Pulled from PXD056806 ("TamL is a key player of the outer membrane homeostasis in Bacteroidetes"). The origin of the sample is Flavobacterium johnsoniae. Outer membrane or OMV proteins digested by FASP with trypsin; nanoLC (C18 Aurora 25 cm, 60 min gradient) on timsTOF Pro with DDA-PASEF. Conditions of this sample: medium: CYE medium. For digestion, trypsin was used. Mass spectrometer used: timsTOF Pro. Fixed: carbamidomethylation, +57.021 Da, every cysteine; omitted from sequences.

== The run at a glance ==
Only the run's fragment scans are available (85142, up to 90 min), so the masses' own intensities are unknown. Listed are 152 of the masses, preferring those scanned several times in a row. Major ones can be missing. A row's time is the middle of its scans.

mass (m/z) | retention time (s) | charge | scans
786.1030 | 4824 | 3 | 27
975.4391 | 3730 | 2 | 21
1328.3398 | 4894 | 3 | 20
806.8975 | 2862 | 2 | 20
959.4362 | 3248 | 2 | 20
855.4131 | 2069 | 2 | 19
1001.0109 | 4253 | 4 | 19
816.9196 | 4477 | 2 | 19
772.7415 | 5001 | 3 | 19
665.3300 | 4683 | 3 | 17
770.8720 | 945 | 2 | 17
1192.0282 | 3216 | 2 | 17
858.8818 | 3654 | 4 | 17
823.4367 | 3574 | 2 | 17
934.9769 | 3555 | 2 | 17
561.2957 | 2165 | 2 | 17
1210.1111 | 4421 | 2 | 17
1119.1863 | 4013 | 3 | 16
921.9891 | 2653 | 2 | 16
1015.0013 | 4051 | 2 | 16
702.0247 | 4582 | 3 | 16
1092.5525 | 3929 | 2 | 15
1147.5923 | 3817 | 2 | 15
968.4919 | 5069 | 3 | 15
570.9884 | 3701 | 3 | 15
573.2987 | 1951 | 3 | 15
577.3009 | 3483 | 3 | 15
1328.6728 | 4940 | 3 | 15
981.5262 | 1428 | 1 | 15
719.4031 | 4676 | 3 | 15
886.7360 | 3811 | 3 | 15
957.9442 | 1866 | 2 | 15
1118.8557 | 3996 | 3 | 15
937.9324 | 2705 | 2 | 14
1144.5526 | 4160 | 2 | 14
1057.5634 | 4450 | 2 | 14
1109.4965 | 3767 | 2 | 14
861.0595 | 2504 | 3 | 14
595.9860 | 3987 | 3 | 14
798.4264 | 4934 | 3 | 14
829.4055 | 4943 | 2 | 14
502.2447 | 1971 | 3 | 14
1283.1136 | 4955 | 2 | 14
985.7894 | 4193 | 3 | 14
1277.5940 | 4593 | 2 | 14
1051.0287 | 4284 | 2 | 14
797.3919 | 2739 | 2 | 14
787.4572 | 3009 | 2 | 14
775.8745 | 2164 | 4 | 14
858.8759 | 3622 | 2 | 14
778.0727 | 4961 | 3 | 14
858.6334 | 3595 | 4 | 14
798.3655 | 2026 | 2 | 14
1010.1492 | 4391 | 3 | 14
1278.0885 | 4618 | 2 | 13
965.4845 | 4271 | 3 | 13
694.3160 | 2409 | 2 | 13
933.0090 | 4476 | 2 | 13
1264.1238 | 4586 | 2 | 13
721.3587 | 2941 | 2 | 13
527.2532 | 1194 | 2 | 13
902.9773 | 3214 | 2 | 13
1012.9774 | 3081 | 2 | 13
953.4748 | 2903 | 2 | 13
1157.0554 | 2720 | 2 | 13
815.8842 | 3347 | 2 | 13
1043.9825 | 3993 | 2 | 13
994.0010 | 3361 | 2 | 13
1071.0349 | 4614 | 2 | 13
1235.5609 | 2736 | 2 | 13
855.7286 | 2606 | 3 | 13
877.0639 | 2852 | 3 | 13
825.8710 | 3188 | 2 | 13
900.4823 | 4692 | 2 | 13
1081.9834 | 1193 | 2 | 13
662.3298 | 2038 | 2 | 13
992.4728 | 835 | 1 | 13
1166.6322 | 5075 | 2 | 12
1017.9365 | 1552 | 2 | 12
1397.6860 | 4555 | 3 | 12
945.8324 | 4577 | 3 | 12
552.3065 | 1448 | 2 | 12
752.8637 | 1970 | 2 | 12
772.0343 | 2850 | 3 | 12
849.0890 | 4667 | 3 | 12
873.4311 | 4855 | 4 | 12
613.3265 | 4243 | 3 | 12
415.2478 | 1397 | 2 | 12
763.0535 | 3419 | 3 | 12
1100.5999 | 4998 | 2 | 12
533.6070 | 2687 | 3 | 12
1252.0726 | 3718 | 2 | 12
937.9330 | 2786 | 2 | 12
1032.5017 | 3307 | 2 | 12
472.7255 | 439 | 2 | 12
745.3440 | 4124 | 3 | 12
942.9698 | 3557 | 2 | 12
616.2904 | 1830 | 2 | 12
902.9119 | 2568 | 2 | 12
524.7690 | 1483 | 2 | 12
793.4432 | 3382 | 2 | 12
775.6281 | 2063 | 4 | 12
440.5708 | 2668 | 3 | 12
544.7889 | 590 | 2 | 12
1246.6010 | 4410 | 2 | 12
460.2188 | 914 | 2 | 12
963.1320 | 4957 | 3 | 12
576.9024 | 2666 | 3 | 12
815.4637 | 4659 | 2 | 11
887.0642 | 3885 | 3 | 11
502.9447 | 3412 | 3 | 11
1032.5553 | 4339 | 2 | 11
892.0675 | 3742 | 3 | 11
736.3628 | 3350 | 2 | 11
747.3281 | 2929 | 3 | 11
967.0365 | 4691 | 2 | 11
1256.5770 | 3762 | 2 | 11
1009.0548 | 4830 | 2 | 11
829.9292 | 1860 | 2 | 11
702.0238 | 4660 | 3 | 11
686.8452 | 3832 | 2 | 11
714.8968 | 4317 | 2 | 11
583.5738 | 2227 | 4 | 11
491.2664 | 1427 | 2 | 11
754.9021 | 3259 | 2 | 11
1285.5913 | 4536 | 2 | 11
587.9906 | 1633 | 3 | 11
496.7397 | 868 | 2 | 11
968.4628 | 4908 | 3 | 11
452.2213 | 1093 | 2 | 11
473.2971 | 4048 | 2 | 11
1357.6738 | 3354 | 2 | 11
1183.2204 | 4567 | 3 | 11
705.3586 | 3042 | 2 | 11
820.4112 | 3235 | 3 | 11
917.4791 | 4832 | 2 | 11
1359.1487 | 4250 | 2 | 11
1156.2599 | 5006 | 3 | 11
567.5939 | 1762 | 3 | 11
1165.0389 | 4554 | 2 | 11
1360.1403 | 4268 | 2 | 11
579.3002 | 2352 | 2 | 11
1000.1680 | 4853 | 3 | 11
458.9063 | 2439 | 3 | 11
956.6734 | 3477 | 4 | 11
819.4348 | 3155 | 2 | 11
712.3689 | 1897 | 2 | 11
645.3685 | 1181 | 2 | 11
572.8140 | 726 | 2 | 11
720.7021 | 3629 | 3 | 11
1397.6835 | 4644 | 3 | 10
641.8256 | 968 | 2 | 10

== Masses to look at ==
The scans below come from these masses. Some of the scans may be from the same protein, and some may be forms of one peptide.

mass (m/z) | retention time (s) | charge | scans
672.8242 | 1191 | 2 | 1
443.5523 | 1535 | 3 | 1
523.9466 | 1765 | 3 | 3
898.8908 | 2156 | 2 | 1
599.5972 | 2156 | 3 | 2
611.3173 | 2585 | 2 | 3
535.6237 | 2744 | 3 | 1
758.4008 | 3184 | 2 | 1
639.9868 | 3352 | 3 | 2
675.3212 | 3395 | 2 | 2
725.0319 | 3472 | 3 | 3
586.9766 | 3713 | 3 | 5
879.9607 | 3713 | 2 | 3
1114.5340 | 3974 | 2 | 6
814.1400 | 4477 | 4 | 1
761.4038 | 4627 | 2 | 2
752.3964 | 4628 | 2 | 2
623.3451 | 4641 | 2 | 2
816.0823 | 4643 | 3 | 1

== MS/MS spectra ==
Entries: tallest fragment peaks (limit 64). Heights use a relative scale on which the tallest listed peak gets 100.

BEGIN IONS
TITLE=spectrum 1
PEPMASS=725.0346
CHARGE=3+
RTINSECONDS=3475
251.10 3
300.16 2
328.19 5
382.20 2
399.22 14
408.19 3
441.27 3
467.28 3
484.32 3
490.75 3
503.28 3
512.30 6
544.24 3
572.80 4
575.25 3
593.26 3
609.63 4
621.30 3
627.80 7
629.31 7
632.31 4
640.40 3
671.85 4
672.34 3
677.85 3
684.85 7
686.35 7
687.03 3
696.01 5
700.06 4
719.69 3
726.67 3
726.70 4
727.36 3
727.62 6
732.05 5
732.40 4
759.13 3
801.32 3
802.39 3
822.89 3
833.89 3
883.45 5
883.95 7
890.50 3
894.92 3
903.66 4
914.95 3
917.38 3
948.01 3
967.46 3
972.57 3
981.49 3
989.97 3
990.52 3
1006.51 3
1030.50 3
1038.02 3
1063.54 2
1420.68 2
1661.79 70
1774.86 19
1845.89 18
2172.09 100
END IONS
Plausible peptides:
1. VDIAIPCATQNELTGEDAKK, possible
From: Glutamate dehydrogenase (SAMN05444388_109106, A0A1M5S3S6), if the peptide is right
Fragment assignments: 990.52 y9, 1661.79 y15, 1774.86 y16, 1845.89 y17, 328.19 b3, 399.22 b4, 512.30 b5, 822.89 y15-NH3^2, 914.95 y17-NH3^2

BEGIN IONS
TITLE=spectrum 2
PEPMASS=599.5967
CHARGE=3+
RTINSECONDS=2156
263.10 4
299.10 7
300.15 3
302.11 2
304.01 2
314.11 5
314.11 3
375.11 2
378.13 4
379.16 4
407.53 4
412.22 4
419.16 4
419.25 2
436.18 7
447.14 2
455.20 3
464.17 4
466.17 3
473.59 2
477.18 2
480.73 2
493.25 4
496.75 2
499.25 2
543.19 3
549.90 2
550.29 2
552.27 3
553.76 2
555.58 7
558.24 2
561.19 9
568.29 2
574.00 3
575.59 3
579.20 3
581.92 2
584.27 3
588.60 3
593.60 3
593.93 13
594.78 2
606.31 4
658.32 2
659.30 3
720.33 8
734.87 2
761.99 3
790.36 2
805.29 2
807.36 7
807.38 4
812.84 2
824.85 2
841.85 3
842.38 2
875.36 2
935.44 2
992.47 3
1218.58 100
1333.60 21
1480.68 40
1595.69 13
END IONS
Plausible peptides:
1. GGSDFDPEGKSDGEIMR, confident
From: Glutamate dehydrogenase (SAMN05444388_109106, A0A1M5S3S6)
Fragment assignments: 419.25 y3, 720.33 y6, 807.36 y7, 935.44 y8, 992.47 y9, 496.75 y9^2, 1218.58 y11, 1333.60 y12, 1480.68 y13, 1595.69 y14, 464.17 b5, 579.20 b6, 805.29 b8, 552.27 y10-H2O^2, 299.10 b4-H2O, 561.19 b6-H2O, 436.18 a5, 593.60 prec-H2O^3, 593.93 prec-NH3^3, 263.10 internal DF, 300.15 internal GEI, 378.13 internal DFD, 412.22 internal PEGK, 499.25 internal PEGKS

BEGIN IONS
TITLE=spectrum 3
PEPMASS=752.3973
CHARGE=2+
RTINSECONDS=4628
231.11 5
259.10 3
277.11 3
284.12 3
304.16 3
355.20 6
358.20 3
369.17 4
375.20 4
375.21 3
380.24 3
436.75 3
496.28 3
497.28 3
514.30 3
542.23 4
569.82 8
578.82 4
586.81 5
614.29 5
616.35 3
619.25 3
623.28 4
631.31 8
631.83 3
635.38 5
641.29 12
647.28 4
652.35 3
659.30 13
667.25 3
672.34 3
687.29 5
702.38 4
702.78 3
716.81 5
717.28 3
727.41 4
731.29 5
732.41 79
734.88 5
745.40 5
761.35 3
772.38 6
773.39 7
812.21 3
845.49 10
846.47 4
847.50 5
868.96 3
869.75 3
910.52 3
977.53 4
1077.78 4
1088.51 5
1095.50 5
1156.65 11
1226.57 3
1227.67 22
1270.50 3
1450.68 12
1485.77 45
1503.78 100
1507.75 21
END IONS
Plausible peptides:
1. EFAET[-18.0106]VIPFIAER, likely
2. EFAE[-18.0106]TVIPFIAER, unlikely
Positional isomers that this scan does not fully resolve.
From: Glutamate dehydrogenase (SAMN05444388_109106, A0A1M5S3S6)
Fragment assignments (top candidate): 304.16 y2, 375.20 y3, 732.41 y6, 845.49 y7, 514.30 y9^2, 1156.65 y10, 578.82 y10^2, 1227.67 y11, 277.11 b2, 659.30 b6, 772.38 b7, 569.82 y10-H2O^2, 259.10 b2-H2O, 542.23 b5-H2O, 641.29 b6-H2O, 631.31 a6, 1503.78 prec

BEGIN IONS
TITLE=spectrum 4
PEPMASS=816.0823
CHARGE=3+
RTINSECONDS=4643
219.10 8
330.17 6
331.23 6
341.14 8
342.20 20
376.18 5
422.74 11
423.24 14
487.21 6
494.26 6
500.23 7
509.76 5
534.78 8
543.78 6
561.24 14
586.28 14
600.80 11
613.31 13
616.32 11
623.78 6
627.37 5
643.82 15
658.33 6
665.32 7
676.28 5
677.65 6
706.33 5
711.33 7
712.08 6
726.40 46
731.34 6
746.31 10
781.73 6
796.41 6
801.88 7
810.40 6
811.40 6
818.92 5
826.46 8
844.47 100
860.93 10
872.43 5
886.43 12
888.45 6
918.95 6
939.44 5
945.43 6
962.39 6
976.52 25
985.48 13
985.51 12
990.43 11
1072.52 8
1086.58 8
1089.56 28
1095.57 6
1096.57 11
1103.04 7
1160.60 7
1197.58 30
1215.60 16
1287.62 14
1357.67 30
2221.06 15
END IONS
Plausible peptides:
1. LIDN[+0.9840]GVLCVTEAANMPSTLDAIK, probable
From: Glutamate dehydrogenase (SAMN05444388_109106, A0A1M5S3S6)
Fragment assignments: 331.23 y3, 844.47 y8, 422.74 y8^2, 1089.56 y10, 1160.60 y11, 616.32 y12^2, 860.93 y16^2, 342.20 b3, 613.31 b6, 726.40 b7, 886.43 b8, 985.51 b9, 1215.60 b11, 1357.67 b13, 826.46 y8-H2O, 1072.52 y10-NH3, 1197.58 b11-H2O, 810.40 prec-NH3^3, 330.17 internal VTE

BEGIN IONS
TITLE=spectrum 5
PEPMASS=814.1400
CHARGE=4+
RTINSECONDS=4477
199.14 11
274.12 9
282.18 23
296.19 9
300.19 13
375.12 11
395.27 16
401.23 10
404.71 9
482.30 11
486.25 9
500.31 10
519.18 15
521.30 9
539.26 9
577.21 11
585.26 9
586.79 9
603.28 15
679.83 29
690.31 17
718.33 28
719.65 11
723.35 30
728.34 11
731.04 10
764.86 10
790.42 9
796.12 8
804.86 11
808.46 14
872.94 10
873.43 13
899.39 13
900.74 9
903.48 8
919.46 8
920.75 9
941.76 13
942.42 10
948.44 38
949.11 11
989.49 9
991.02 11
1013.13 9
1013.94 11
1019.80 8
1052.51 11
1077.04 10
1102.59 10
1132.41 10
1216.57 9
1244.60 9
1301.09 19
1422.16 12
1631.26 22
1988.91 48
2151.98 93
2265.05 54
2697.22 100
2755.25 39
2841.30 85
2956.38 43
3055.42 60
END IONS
Plausible peptides:
1. VVTLSGPDGYIYDEEGISGEKIDHMLEMR, probable
From: Glutamate dehydrogenase (SAMN05444388_109106, A0A1M5S3S6)
Fragment assignments: 586.79 y9^2, 679.83 y11^2, 723.35 y12^2, 539.26 y14^3, 1988.91 y17, 2151.98 y18, 2265.05 y19, 2697.22 y23, 2841.30 y25, 3055.42 y27, 199.14 b2, 300.19 b3, 500.31 b5, 989.49 b10, 1102.59 b11, 282.18 b3-H2O, 395.27 b4-H2O, 482.30 b5-H2O, 486.25 internal EKID

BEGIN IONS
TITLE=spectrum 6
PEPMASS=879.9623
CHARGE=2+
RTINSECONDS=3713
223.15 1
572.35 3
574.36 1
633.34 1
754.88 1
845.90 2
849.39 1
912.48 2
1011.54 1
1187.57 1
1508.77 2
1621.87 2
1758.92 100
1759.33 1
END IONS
Plausible peptides:
1. HIGPDLDVPAGDIGVGAR, probable
From: Glutamate dehydrogenase (SAMN05444388_109106, A0A1M5S3S6)
Fragment assignments: 572.35 y6, 912.48 y10, 1508.77 y16, 754.88 y16^2, 1621.87 y17, 633.34 b6, 1187.57 b12, 223.15 a2, 1758.92 prec

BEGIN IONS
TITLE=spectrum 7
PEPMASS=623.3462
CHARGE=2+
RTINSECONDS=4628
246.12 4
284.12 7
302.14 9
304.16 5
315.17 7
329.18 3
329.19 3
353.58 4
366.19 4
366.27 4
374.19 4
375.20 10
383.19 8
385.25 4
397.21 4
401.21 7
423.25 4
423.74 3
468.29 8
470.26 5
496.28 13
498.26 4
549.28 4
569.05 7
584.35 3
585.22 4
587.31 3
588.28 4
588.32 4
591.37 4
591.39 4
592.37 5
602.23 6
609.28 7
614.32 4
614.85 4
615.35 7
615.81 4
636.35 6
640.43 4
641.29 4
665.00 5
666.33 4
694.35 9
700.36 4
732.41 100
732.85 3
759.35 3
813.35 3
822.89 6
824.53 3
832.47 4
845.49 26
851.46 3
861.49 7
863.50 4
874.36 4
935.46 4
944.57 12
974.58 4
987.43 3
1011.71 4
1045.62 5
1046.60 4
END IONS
Plausible peptides:
1. AETVIPFIAER, confident
From: Glutamate dehydrogenase (SAMN05444388_109106, A0A1M5S3S6)
Fragment assignments: 304.16 y2, 375.20 y3, 732.41 y6, 845.49 y7, 423.25 y7^2, 944.57 y8, 1045.62 y9, 302.14 b3, 401.21 b4, 284.12 b3-H2O, 383.19 b4-H2O, 496.28 b5-H2O

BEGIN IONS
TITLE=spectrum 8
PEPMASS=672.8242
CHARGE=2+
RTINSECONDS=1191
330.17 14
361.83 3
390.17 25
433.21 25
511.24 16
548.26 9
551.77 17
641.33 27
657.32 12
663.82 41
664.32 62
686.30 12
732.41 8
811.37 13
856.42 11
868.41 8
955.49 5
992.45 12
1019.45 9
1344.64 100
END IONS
Plausible peptides:
1. EIM[+15.9949]VGIHNQCK, probable
From: Glutamate dehydrogenase (SAMN05444388_109106, A0A1M5S3S6)
Fragment assignments: 686.30 y5, 856.42 y7, 955.49 y8, 551.77 y9^2, 390.17 b3, 511.24 b9-NH3^2, 663.82 prec-H2O^2, 664.32 prec-NH3^2

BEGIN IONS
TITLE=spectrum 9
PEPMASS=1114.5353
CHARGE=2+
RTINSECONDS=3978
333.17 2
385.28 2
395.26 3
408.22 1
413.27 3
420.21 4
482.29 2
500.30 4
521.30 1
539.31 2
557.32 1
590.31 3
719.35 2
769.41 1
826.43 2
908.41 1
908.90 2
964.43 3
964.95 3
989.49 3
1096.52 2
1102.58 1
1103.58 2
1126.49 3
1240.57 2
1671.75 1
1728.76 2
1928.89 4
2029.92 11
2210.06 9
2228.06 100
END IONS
Plausible peptides:
1. VVTLSGPDGYIYDEEGISGEK, possible
2. VVTISGPDGYIYDEEGISGEK, possible
These differ only by I and L, which have the same mass.
From: Glutamate dehydrogenase (SAMN05444388_109106, A0A1M5S3S6)
Fragment assignments (top candidate): 333.17 y3, 420.21 y4, 590.31 y6, 719.35 y7, 1126.49 y10, 1671.75 y15, 1728.76 y16, 908.41 y17^2, 1928.89 y18, 964.95 y18^2, 2029.92 y19, 413.27 b4, 500.30 b5, 557.32 b6, 769.41 b8, 826.43 b9, 989.49 b10, 1102.58 b11, 395.26 b4-H2O, 482.29 b5-H2O, 539.31 b6-H2O, 385.28 a4, 2228.06 prec, 908.90 y17^2 isotope

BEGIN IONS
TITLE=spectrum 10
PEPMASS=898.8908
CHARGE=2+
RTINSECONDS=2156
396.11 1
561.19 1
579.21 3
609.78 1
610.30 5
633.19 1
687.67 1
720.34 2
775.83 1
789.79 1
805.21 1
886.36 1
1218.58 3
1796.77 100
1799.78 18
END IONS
Same neutral mass as scan 2, in a different charge state and at about the same time. Recurring here: that scan's b6, y6 and y11.
Plausible peptides:
1. GGSDFDPEGKSDGEIMR, possible
From: Glutamate dehydrogenase (SAMN05444388_109106, A0A1M5S3S6), if the peptide is right
Fragment assignments: 720.34 y6, 1218.58 y11, 609.78 y11^2, 579.21 b6, 561.19 b6-H2O, 1796.77 prec

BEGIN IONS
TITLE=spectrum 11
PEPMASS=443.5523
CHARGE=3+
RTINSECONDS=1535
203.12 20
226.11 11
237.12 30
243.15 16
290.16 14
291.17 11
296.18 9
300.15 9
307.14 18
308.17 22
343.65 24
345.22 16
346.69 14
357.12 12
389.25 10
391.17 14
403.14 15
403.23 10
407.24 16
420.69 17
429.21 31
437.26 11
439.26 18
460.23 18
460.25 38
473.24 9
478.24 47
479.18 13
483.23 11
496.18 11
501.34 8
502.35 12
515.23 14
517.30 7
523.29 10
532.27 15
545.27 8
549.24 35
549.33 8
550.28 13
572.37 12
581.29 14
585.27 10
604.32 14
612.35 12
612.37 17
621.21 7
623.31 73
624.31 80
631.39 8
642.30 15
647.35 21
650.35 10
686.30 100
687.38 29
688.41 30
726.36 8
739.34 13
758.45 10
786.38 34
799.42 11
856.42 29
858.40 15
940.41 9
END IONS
Plausible peptides:
1. EIMVGIHNQCK, confident
From: Glutamate dehydrogenase (SAMN05444388_109106, A0A1M5S3S6)
Fragment assignments: 307.14 y2, 549.24 y4, 686.30 y5, 343.65 y5^2, 856.42 y7, 478.24 y8^2, 473.24 b4, 308.17 internal GIH

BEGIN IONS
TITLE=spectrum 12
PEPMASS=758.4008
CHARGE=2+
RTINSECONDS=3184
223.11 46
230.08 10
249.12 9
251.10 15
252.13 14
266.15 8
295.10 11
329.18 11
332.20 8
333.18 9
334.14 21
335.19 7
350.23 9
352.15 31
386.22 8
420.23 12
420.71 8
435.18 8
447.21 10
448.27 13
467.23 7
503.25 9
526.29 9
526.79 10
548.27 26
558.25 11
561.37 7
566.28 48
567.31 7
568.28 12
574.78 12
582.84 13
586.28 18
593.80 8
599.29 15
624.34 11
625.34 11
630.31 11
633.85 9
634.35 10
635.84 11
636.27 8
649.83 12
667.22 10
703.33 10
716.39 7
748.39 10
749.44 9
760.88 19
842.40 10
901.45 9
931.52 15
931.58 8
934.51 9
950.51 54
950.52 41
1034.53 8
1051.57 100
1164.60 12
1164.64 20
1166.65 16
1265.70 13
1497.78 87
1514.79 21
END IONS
Plausible peptides:
1. SYTLTSNTSLITSK, probable
From: Outer membrane receptor for ferrienterochelin and colicins (SAMN05444388_101491, A0A1M5GNE7)
Fragment assignments: 335.19 y3, 448.27 y4, 561.37 y5, 749.44 y7, 950.52 y9, 1051.57 y10, 526.29 y10^2, 1164.64 y11, 1265.70 y12, 251.10 b2, 352.15 b3, 566.28 b5, 1034.53 y10-NH3, 624.34 y12-H2O^2, 334.14 b3-H2O, 548.27 b5-H2O, 1164.60 b11-NH3, 223.11 a2, 526.79 y10^2 isotope

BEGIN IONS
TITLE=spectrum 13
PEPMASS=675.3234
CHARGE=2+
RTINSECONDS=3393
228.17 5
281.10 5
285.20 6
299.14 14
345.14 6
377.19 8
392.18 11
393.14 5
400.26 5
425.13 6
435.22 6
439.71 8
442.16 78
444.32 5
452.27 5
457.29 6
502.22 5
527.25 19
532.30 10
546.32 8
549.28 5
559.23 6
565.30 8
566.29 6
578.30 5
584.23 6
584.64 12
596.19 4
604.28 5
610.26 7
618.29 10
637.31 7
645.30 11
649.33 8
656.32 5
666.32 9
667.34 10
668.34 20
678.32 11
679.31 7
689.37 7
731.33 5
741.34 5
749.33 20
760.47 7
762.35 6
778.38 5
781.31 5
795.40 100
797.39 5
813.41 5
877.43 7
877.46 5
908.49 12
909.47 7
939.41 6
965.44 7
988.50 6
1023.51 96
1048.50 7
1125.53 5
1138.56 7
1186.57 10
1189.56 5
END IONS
Plausible peptides:
1. YYDIQTDYLR, confident
From: Outer membrane receptor for ferrienterochelin and colicins (SAMN05444388_101491, A0A1M5GNE7)
Fragment assignments: 566.29 y4, 667.34 y5, 795.40 y6, 908.49 y7, 1023.51 y8, 1186.57 y9, 442.16 b3, 649.33 y5-H2O, 778.38 y6-NH3, 299.14 a2, 666.32 prec-H2O^2, 345.14 internal QTD, 392.18 internal YDI

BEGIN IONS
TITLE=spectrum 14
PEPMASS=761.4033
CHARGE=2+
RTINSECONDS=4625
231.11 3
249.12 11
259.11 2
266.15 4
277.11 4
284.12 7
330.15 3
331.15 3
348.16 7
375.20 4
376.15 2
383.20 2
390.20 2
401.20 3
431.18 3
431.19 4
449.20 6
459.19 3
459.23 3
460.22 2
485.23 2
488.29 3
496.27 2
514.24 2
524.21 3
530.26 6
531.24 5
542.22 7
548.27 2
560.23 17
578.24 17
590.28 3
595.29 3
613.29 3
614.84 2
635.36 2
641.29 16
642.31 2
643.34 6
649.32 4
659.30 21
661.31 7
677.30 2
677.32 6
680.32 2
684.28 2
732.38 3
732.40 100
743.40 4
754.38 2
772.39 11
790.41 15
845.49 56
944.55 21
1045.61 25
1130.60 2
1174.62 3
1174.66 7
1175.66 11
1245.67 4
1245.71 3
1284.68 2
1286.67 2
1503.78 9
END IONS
Against scan 7, the neutral mass is about 276.11 Da heavier. The peaks in common include that scan's y3, y6, y7, y8 and y9. Shifted by that mass: that scan's b3 to 578.24 (b5 here), b4 to 677.32 (b6 here).
Plausible peptides:
1. EFAETVIPFIAER, confident
From: Glutamate dehydrogenase (SAMN05444388_109106, A0A1M5S3S6)
Fragment assignments: 375.20 y3, 488.29 y4, 635.36 y5, 732.40 y6, 845.49 y7, 944.55 y8, 1045.61 y9, 1174.66 y10, 1245.67 y11, 348.16 b3, 578.24 b5, 677.32 b6, 790.41 b7, 614.84 y11-NH3^2, 259.11 b2-H2O, 330.15 b3-H2O, 459.19 b4-H2O, 560.23 b5-H2O, 659.30 b6-H2O, 772.39 b7-H2O, 249.12 a2, 649.32 a6, 401.20 internal AETV, 449.20 internal FAET

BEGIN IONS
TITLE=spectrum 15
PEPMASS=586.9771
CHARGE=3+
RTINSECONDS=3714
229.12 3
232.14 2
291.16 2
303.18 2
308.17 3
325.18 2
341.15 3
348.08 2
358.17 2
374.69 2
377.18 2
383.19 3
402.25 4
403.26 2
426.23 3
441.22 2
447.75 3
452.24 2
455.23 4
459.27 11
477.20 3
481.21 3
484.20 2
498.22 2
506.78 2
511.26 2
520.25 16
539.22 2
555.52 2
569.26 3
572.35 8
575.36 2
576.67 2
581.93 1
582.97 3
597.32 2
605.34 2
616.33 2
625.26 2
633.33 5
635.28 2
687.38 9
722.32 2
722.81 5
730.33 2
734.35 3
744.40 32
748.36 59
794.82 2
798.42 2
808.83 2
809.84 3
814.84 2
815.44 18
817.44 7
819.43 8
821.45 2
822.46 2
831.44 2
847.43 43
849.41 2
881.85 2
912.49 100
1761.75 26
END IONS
Same neutral mass as scan 6, in a different charge state and at about the same time. Shared peaks include that scan's b6, y6 and y10.
Plausible peptides:
1. HIGPDLDVPAGDIGVGAR, confident
From: Glutamate dehydrogenase (SAMN05444388_109106, A0A1M5S3S6)
Fragment assignments: 303.18 y3, 402.25 y4, 459.27 y5, 572.35 y6, 687.38 y7, 744.40 y8, 815.44 y9, 912.49 y10, 308.17 b3, 520.25 b5, 633.33 b6, 748.36 b7, 374.69 b7^2, 847.43 b8, 798.42 y9-NH3, 447.75 y10-H2O^2, 605.34 a6, 819.43 a8, 229.12 internal DL, 341.15 internal PAGD, 383.19 internal IGPD

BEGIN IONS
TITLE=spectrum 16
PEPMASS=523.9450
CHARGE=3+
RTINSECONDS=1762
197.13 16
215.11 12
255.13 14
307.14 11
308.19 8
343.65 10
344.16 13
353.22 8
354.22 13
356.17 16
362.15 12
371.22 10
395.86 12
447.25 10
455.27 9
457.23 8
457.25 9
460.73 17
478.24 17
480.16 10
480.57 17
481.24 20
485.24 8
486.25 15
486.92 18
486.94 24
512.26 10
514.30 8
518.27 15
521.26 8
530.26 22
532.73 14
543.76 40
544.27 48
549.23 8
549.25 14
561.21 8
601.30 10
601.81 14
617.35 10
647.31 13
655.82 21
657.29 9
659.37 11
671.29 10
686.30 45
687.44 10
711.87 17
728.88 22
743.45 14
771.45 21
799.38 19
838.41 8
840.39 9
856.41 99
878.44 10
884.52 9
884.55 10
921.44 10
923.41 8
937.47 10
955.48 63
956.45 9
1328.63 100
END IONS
Relative to scan 11, the neutral mass is about 241.18 Da heavier. Shared peaks include that scan's y2, y4, y5, y5^2, y7 and y8^2.
Plausible peptides:
1. LKEIMVGIHNQCK, confident
From: Glutamate dehydrogenase (SAMN05444388_109106, A0A1M5S3S6)
Fragment assignments: 307.14 y2, 549.25 y4, 686.30 y5, 343.65 y5^2, 799.38 y6, 856.41 y7, 955.48 y8, 478.24 y8^2, 543.76 y9^2, 1328.63 y11, 728.88 y12^2, 371.22 b3, 771.45 b7, 884.52 b8, 655.82 y11-H2O^2, 353.22 b3-H2O, 518.27 prec-NH3^3, 544.27 y9^2 isotope

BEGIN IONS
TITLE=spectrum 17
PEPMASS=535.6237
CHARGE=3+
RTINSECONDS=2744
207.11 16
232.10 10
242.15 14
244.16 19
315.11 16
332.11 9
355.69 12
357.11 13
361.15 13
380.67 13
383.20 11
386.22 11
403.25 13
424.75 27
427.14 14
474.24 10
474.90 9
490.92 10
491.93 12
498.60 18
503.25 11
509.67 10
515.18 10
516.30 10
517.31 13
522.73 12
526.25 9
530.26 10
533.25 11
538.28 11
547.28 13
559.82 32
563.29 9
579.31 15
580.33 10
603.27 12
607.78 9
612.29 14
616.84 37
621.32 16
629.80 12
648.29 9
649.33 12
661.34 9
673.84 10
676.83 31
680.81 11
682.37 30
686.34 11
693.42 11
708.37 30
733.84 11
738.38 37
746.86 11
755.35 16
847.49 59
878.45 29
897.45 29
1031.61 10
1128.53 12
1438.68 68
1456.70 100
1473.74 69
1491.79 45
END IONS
Plausible peptides:
1. IQMNSAIGPYKGGIR, probable
From: Glutamate dehydrogenase (SAMN05444388_109106, A0A1M5S3S6)
Fragment assignments: 847.49 y8, 1031.61 y10, 516.30 y10^2, 559.82 y11^2, 616.84 y12^2, 682.37 y13^2, 1491.79 y14, 242.15 b2, 673.84 y13-NH3^2, 1473.74 y14-H2O

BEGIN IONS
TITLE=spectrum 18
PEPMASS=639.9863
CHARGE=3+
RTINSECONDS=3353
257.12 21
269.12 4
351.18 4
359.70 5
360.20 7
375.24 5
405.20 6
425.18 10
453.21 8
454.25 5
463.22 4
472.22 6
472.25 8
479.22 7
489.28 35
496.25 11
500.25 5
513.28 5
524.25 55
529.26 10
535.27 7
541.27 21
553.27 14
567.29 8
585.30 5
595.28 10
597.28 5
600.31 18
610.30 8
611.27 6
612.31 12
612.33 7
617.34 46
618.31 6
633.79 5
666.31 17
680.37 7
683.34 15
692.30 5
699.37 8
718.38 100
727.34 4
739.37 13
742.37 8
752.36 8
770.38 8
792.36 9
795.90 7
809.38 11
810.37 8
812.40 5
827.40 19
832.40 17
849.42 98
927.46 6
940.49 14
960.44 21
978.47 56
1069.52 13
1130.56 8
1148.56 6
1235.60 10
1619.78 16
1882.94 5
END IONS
Plausible peptides:
1. AANAGGVAASGLEMTQNSIR, confident
From: Glutamate dehydrogenase (SAMN05444388_109106, A0A1M5S3S6)
Fragment assignments: 375.24 y3, 489.28 y4, 617.34 y5, 718.38 y6, 359.70 y6^2, 849.42 y7, 978.47 y8, 1148.56 y10, 1235.60 y11, 618.31 y11^2, 795.90 y16^2, 257.12 b3, 541.27 b7, 612.31 b8, 683.34 b9, 770.38 b10, 827.40 b11, 940.49 b12, 1069.52 b13, 472.25 y4-NH3, 600.31 y5-NH3, 351.18 y6-NH3^2, 832.40 y7-NH3, 960.44 y8-H2O, 1130.56 y10-H2O, 425.18 b6-NH3, 524.25 b7-NH3, 595.28 b8-NH3, 666.31 b9-NH3, 752.36 b10-H2O, 809.38 b11-H2O, 810.37 b11-NH3, 513.28 a7

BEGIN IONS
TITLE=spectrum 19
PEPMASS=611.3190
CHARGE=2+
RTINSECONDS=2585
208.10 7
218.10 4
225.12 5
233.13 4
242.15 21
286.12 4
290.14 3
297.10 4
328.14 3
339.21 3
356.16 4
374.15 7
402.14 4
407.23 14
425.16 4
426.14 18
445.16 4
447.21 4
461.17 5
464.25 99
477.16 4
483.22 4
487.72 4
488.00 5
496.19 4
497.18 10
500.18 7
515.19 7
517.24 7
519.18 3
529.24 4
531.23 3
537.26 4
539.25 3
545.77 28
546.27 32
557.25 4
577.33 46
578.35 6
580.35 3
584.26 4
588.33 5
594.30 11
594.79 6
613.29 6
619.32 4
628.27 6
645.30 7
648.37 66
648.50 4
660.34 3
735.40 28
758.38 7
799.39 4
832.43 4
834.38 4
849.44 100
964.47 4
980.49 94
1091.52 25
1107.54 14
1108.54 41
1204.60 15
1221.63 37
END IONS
Compared with scan 17, the neutral mass is about 383.23 Da lighter. Shared peaks include scan 17's b2. Shifted by that mass: that scan's y8 to 464.25 (y4 here), y10 to 648.37 (y6 here), y14 to 1108.54 (y10 here).
Plausible peptides:
1. IQMNSAIGPYK, confident
From: Glutamate dehydrogenase (SAMN05444388_109106, A0A1M5S3S6)
Fragment assignments: 407.23 y3, 464.25 y4, 577.33 y5, 648.37 y6, 735.40 y7, 849.44 y8, 980.49 y9, 1108.54 y10, 242.15 b2, 645.30 b6, 758.38 b7, 832.43 y8-NH3, 1091.52 y10-NH3, 545.77 y10-H2O^2, 225.12 b2-NH3, 356.16 b3-NH3, 628.27 b6-NH3, 1221.63 prec, 374.15 internal QMN, 546.27 y10-H2O^2 isotope

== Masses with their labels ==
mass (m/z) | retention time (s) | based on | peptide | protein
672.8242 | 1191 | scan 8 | EIM[+15.9949]VGIHNQCK | Glutamate dehydrogenase (A0A1M5S3S6)
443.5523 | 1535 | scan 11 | EIMVGIHNQCK | Glutamate dehydrogenase (A0A1M5S3S6)
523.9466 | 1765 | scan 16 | LKEIMVGIHNQCK | Glutamate dehydrogenase (A0A1M5S3S6)
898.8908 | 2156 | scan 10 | GGSDFDPEGKSDGEIMR (uncertain) | Glutamate dehydrogenase (A0A1M5S3S6), if the peptide is right
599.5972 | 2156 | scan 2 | GGSDFDPEGKSDGEIMR | Glutamate dehydrogenase (A0A1M5S3S6)
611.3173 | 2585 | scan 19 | IQMNSAIGPYK | Glutamate dehydrogenase (A0A1M5S3S6)
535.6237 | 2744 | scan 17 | IQMNSAIGPYKGGIR | Glutamate dehydrogenase (A0A1M5S3S6)
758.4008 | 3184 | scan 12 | SYTLTSNTSLITSK | Outer membrane receptor for ferrienterochelin and colicins (A0A1M5GNE7)
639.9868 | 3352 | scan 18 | AANAGGVAASGLEMTQNSIR | Glutamate dehydrogenase (A0A1M5S3S6)
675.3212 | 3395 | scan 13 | YYDIQTDYLR | Outer membrane receptor for ferrienterochelin and colicins (A0A1M5GNE7)
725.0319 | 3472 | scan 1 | VDIAIPCATQNELTGEDAKK (uncertain) | Glutamate dehydrogenase (A0A1M5S3S6), if the peptide is right
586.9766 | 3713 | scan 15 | HIGPDLDVPAGDIGVGAR | Glutamate dehydrogenase (A0A1M5S3S6)
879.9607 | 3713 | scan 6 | HIGPDLDVPAGDIGVGAR | Glutamate dehydrogenase (A0A1M5S3S6)
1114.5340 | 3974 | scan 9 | VVTLSGPDGYIYDEEGISGEK (I or L uncertain) | Glutamate dehydrogenase (A0A1M5S3S6)
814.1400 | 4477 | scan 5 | VVTLSGPDGYIYDEEGISGEKIDHMLEMR | Glutamate dehydrogenase (A0A1M5S3S6)
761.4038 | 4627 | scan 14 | EFAETVIPFIAER | Glutamate dehydrogenase (A0A1M5S3S6)
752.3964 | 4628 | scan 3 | EFAET[-18.0106]VIPFIAER (site uncertain) | Glutamate dehydrogenase (A0A1M5S3S6)
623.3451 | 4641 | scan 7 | AETVIPFIAER | Glutamate dehydrogenase (A0A1M5S3S6)
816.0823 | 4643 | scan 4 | LIDN[+0.9840]GVLCVTEAANMPSTLDAIK | Glutamate dehydrogenase (A0A1M5S3S6)

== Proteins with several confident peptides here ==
- Scans 2, 3, 4, 5, 6, 7, 8, 9, 11, 14, 15, 16, 17, 18 and 19: 12 peptides of Glutamate dehydrogenase (SAMN05444388_109106, A0A1M5S3S6). These scans cover residues 28-40, 80-94, 127-143, 155-172, 256-284, 334-356, 370-389 and 401-413 of its 447 residues. Scans 1 and 10 may belong here too.
- Scans 12 and 13: 2 peptides of Outer membrane receptor for ferrienterochelin and colicins (SAMN05444388_101491, A0A1M5GNE7). These scans cover residues 38-51 and 530-539 of its 668 residues.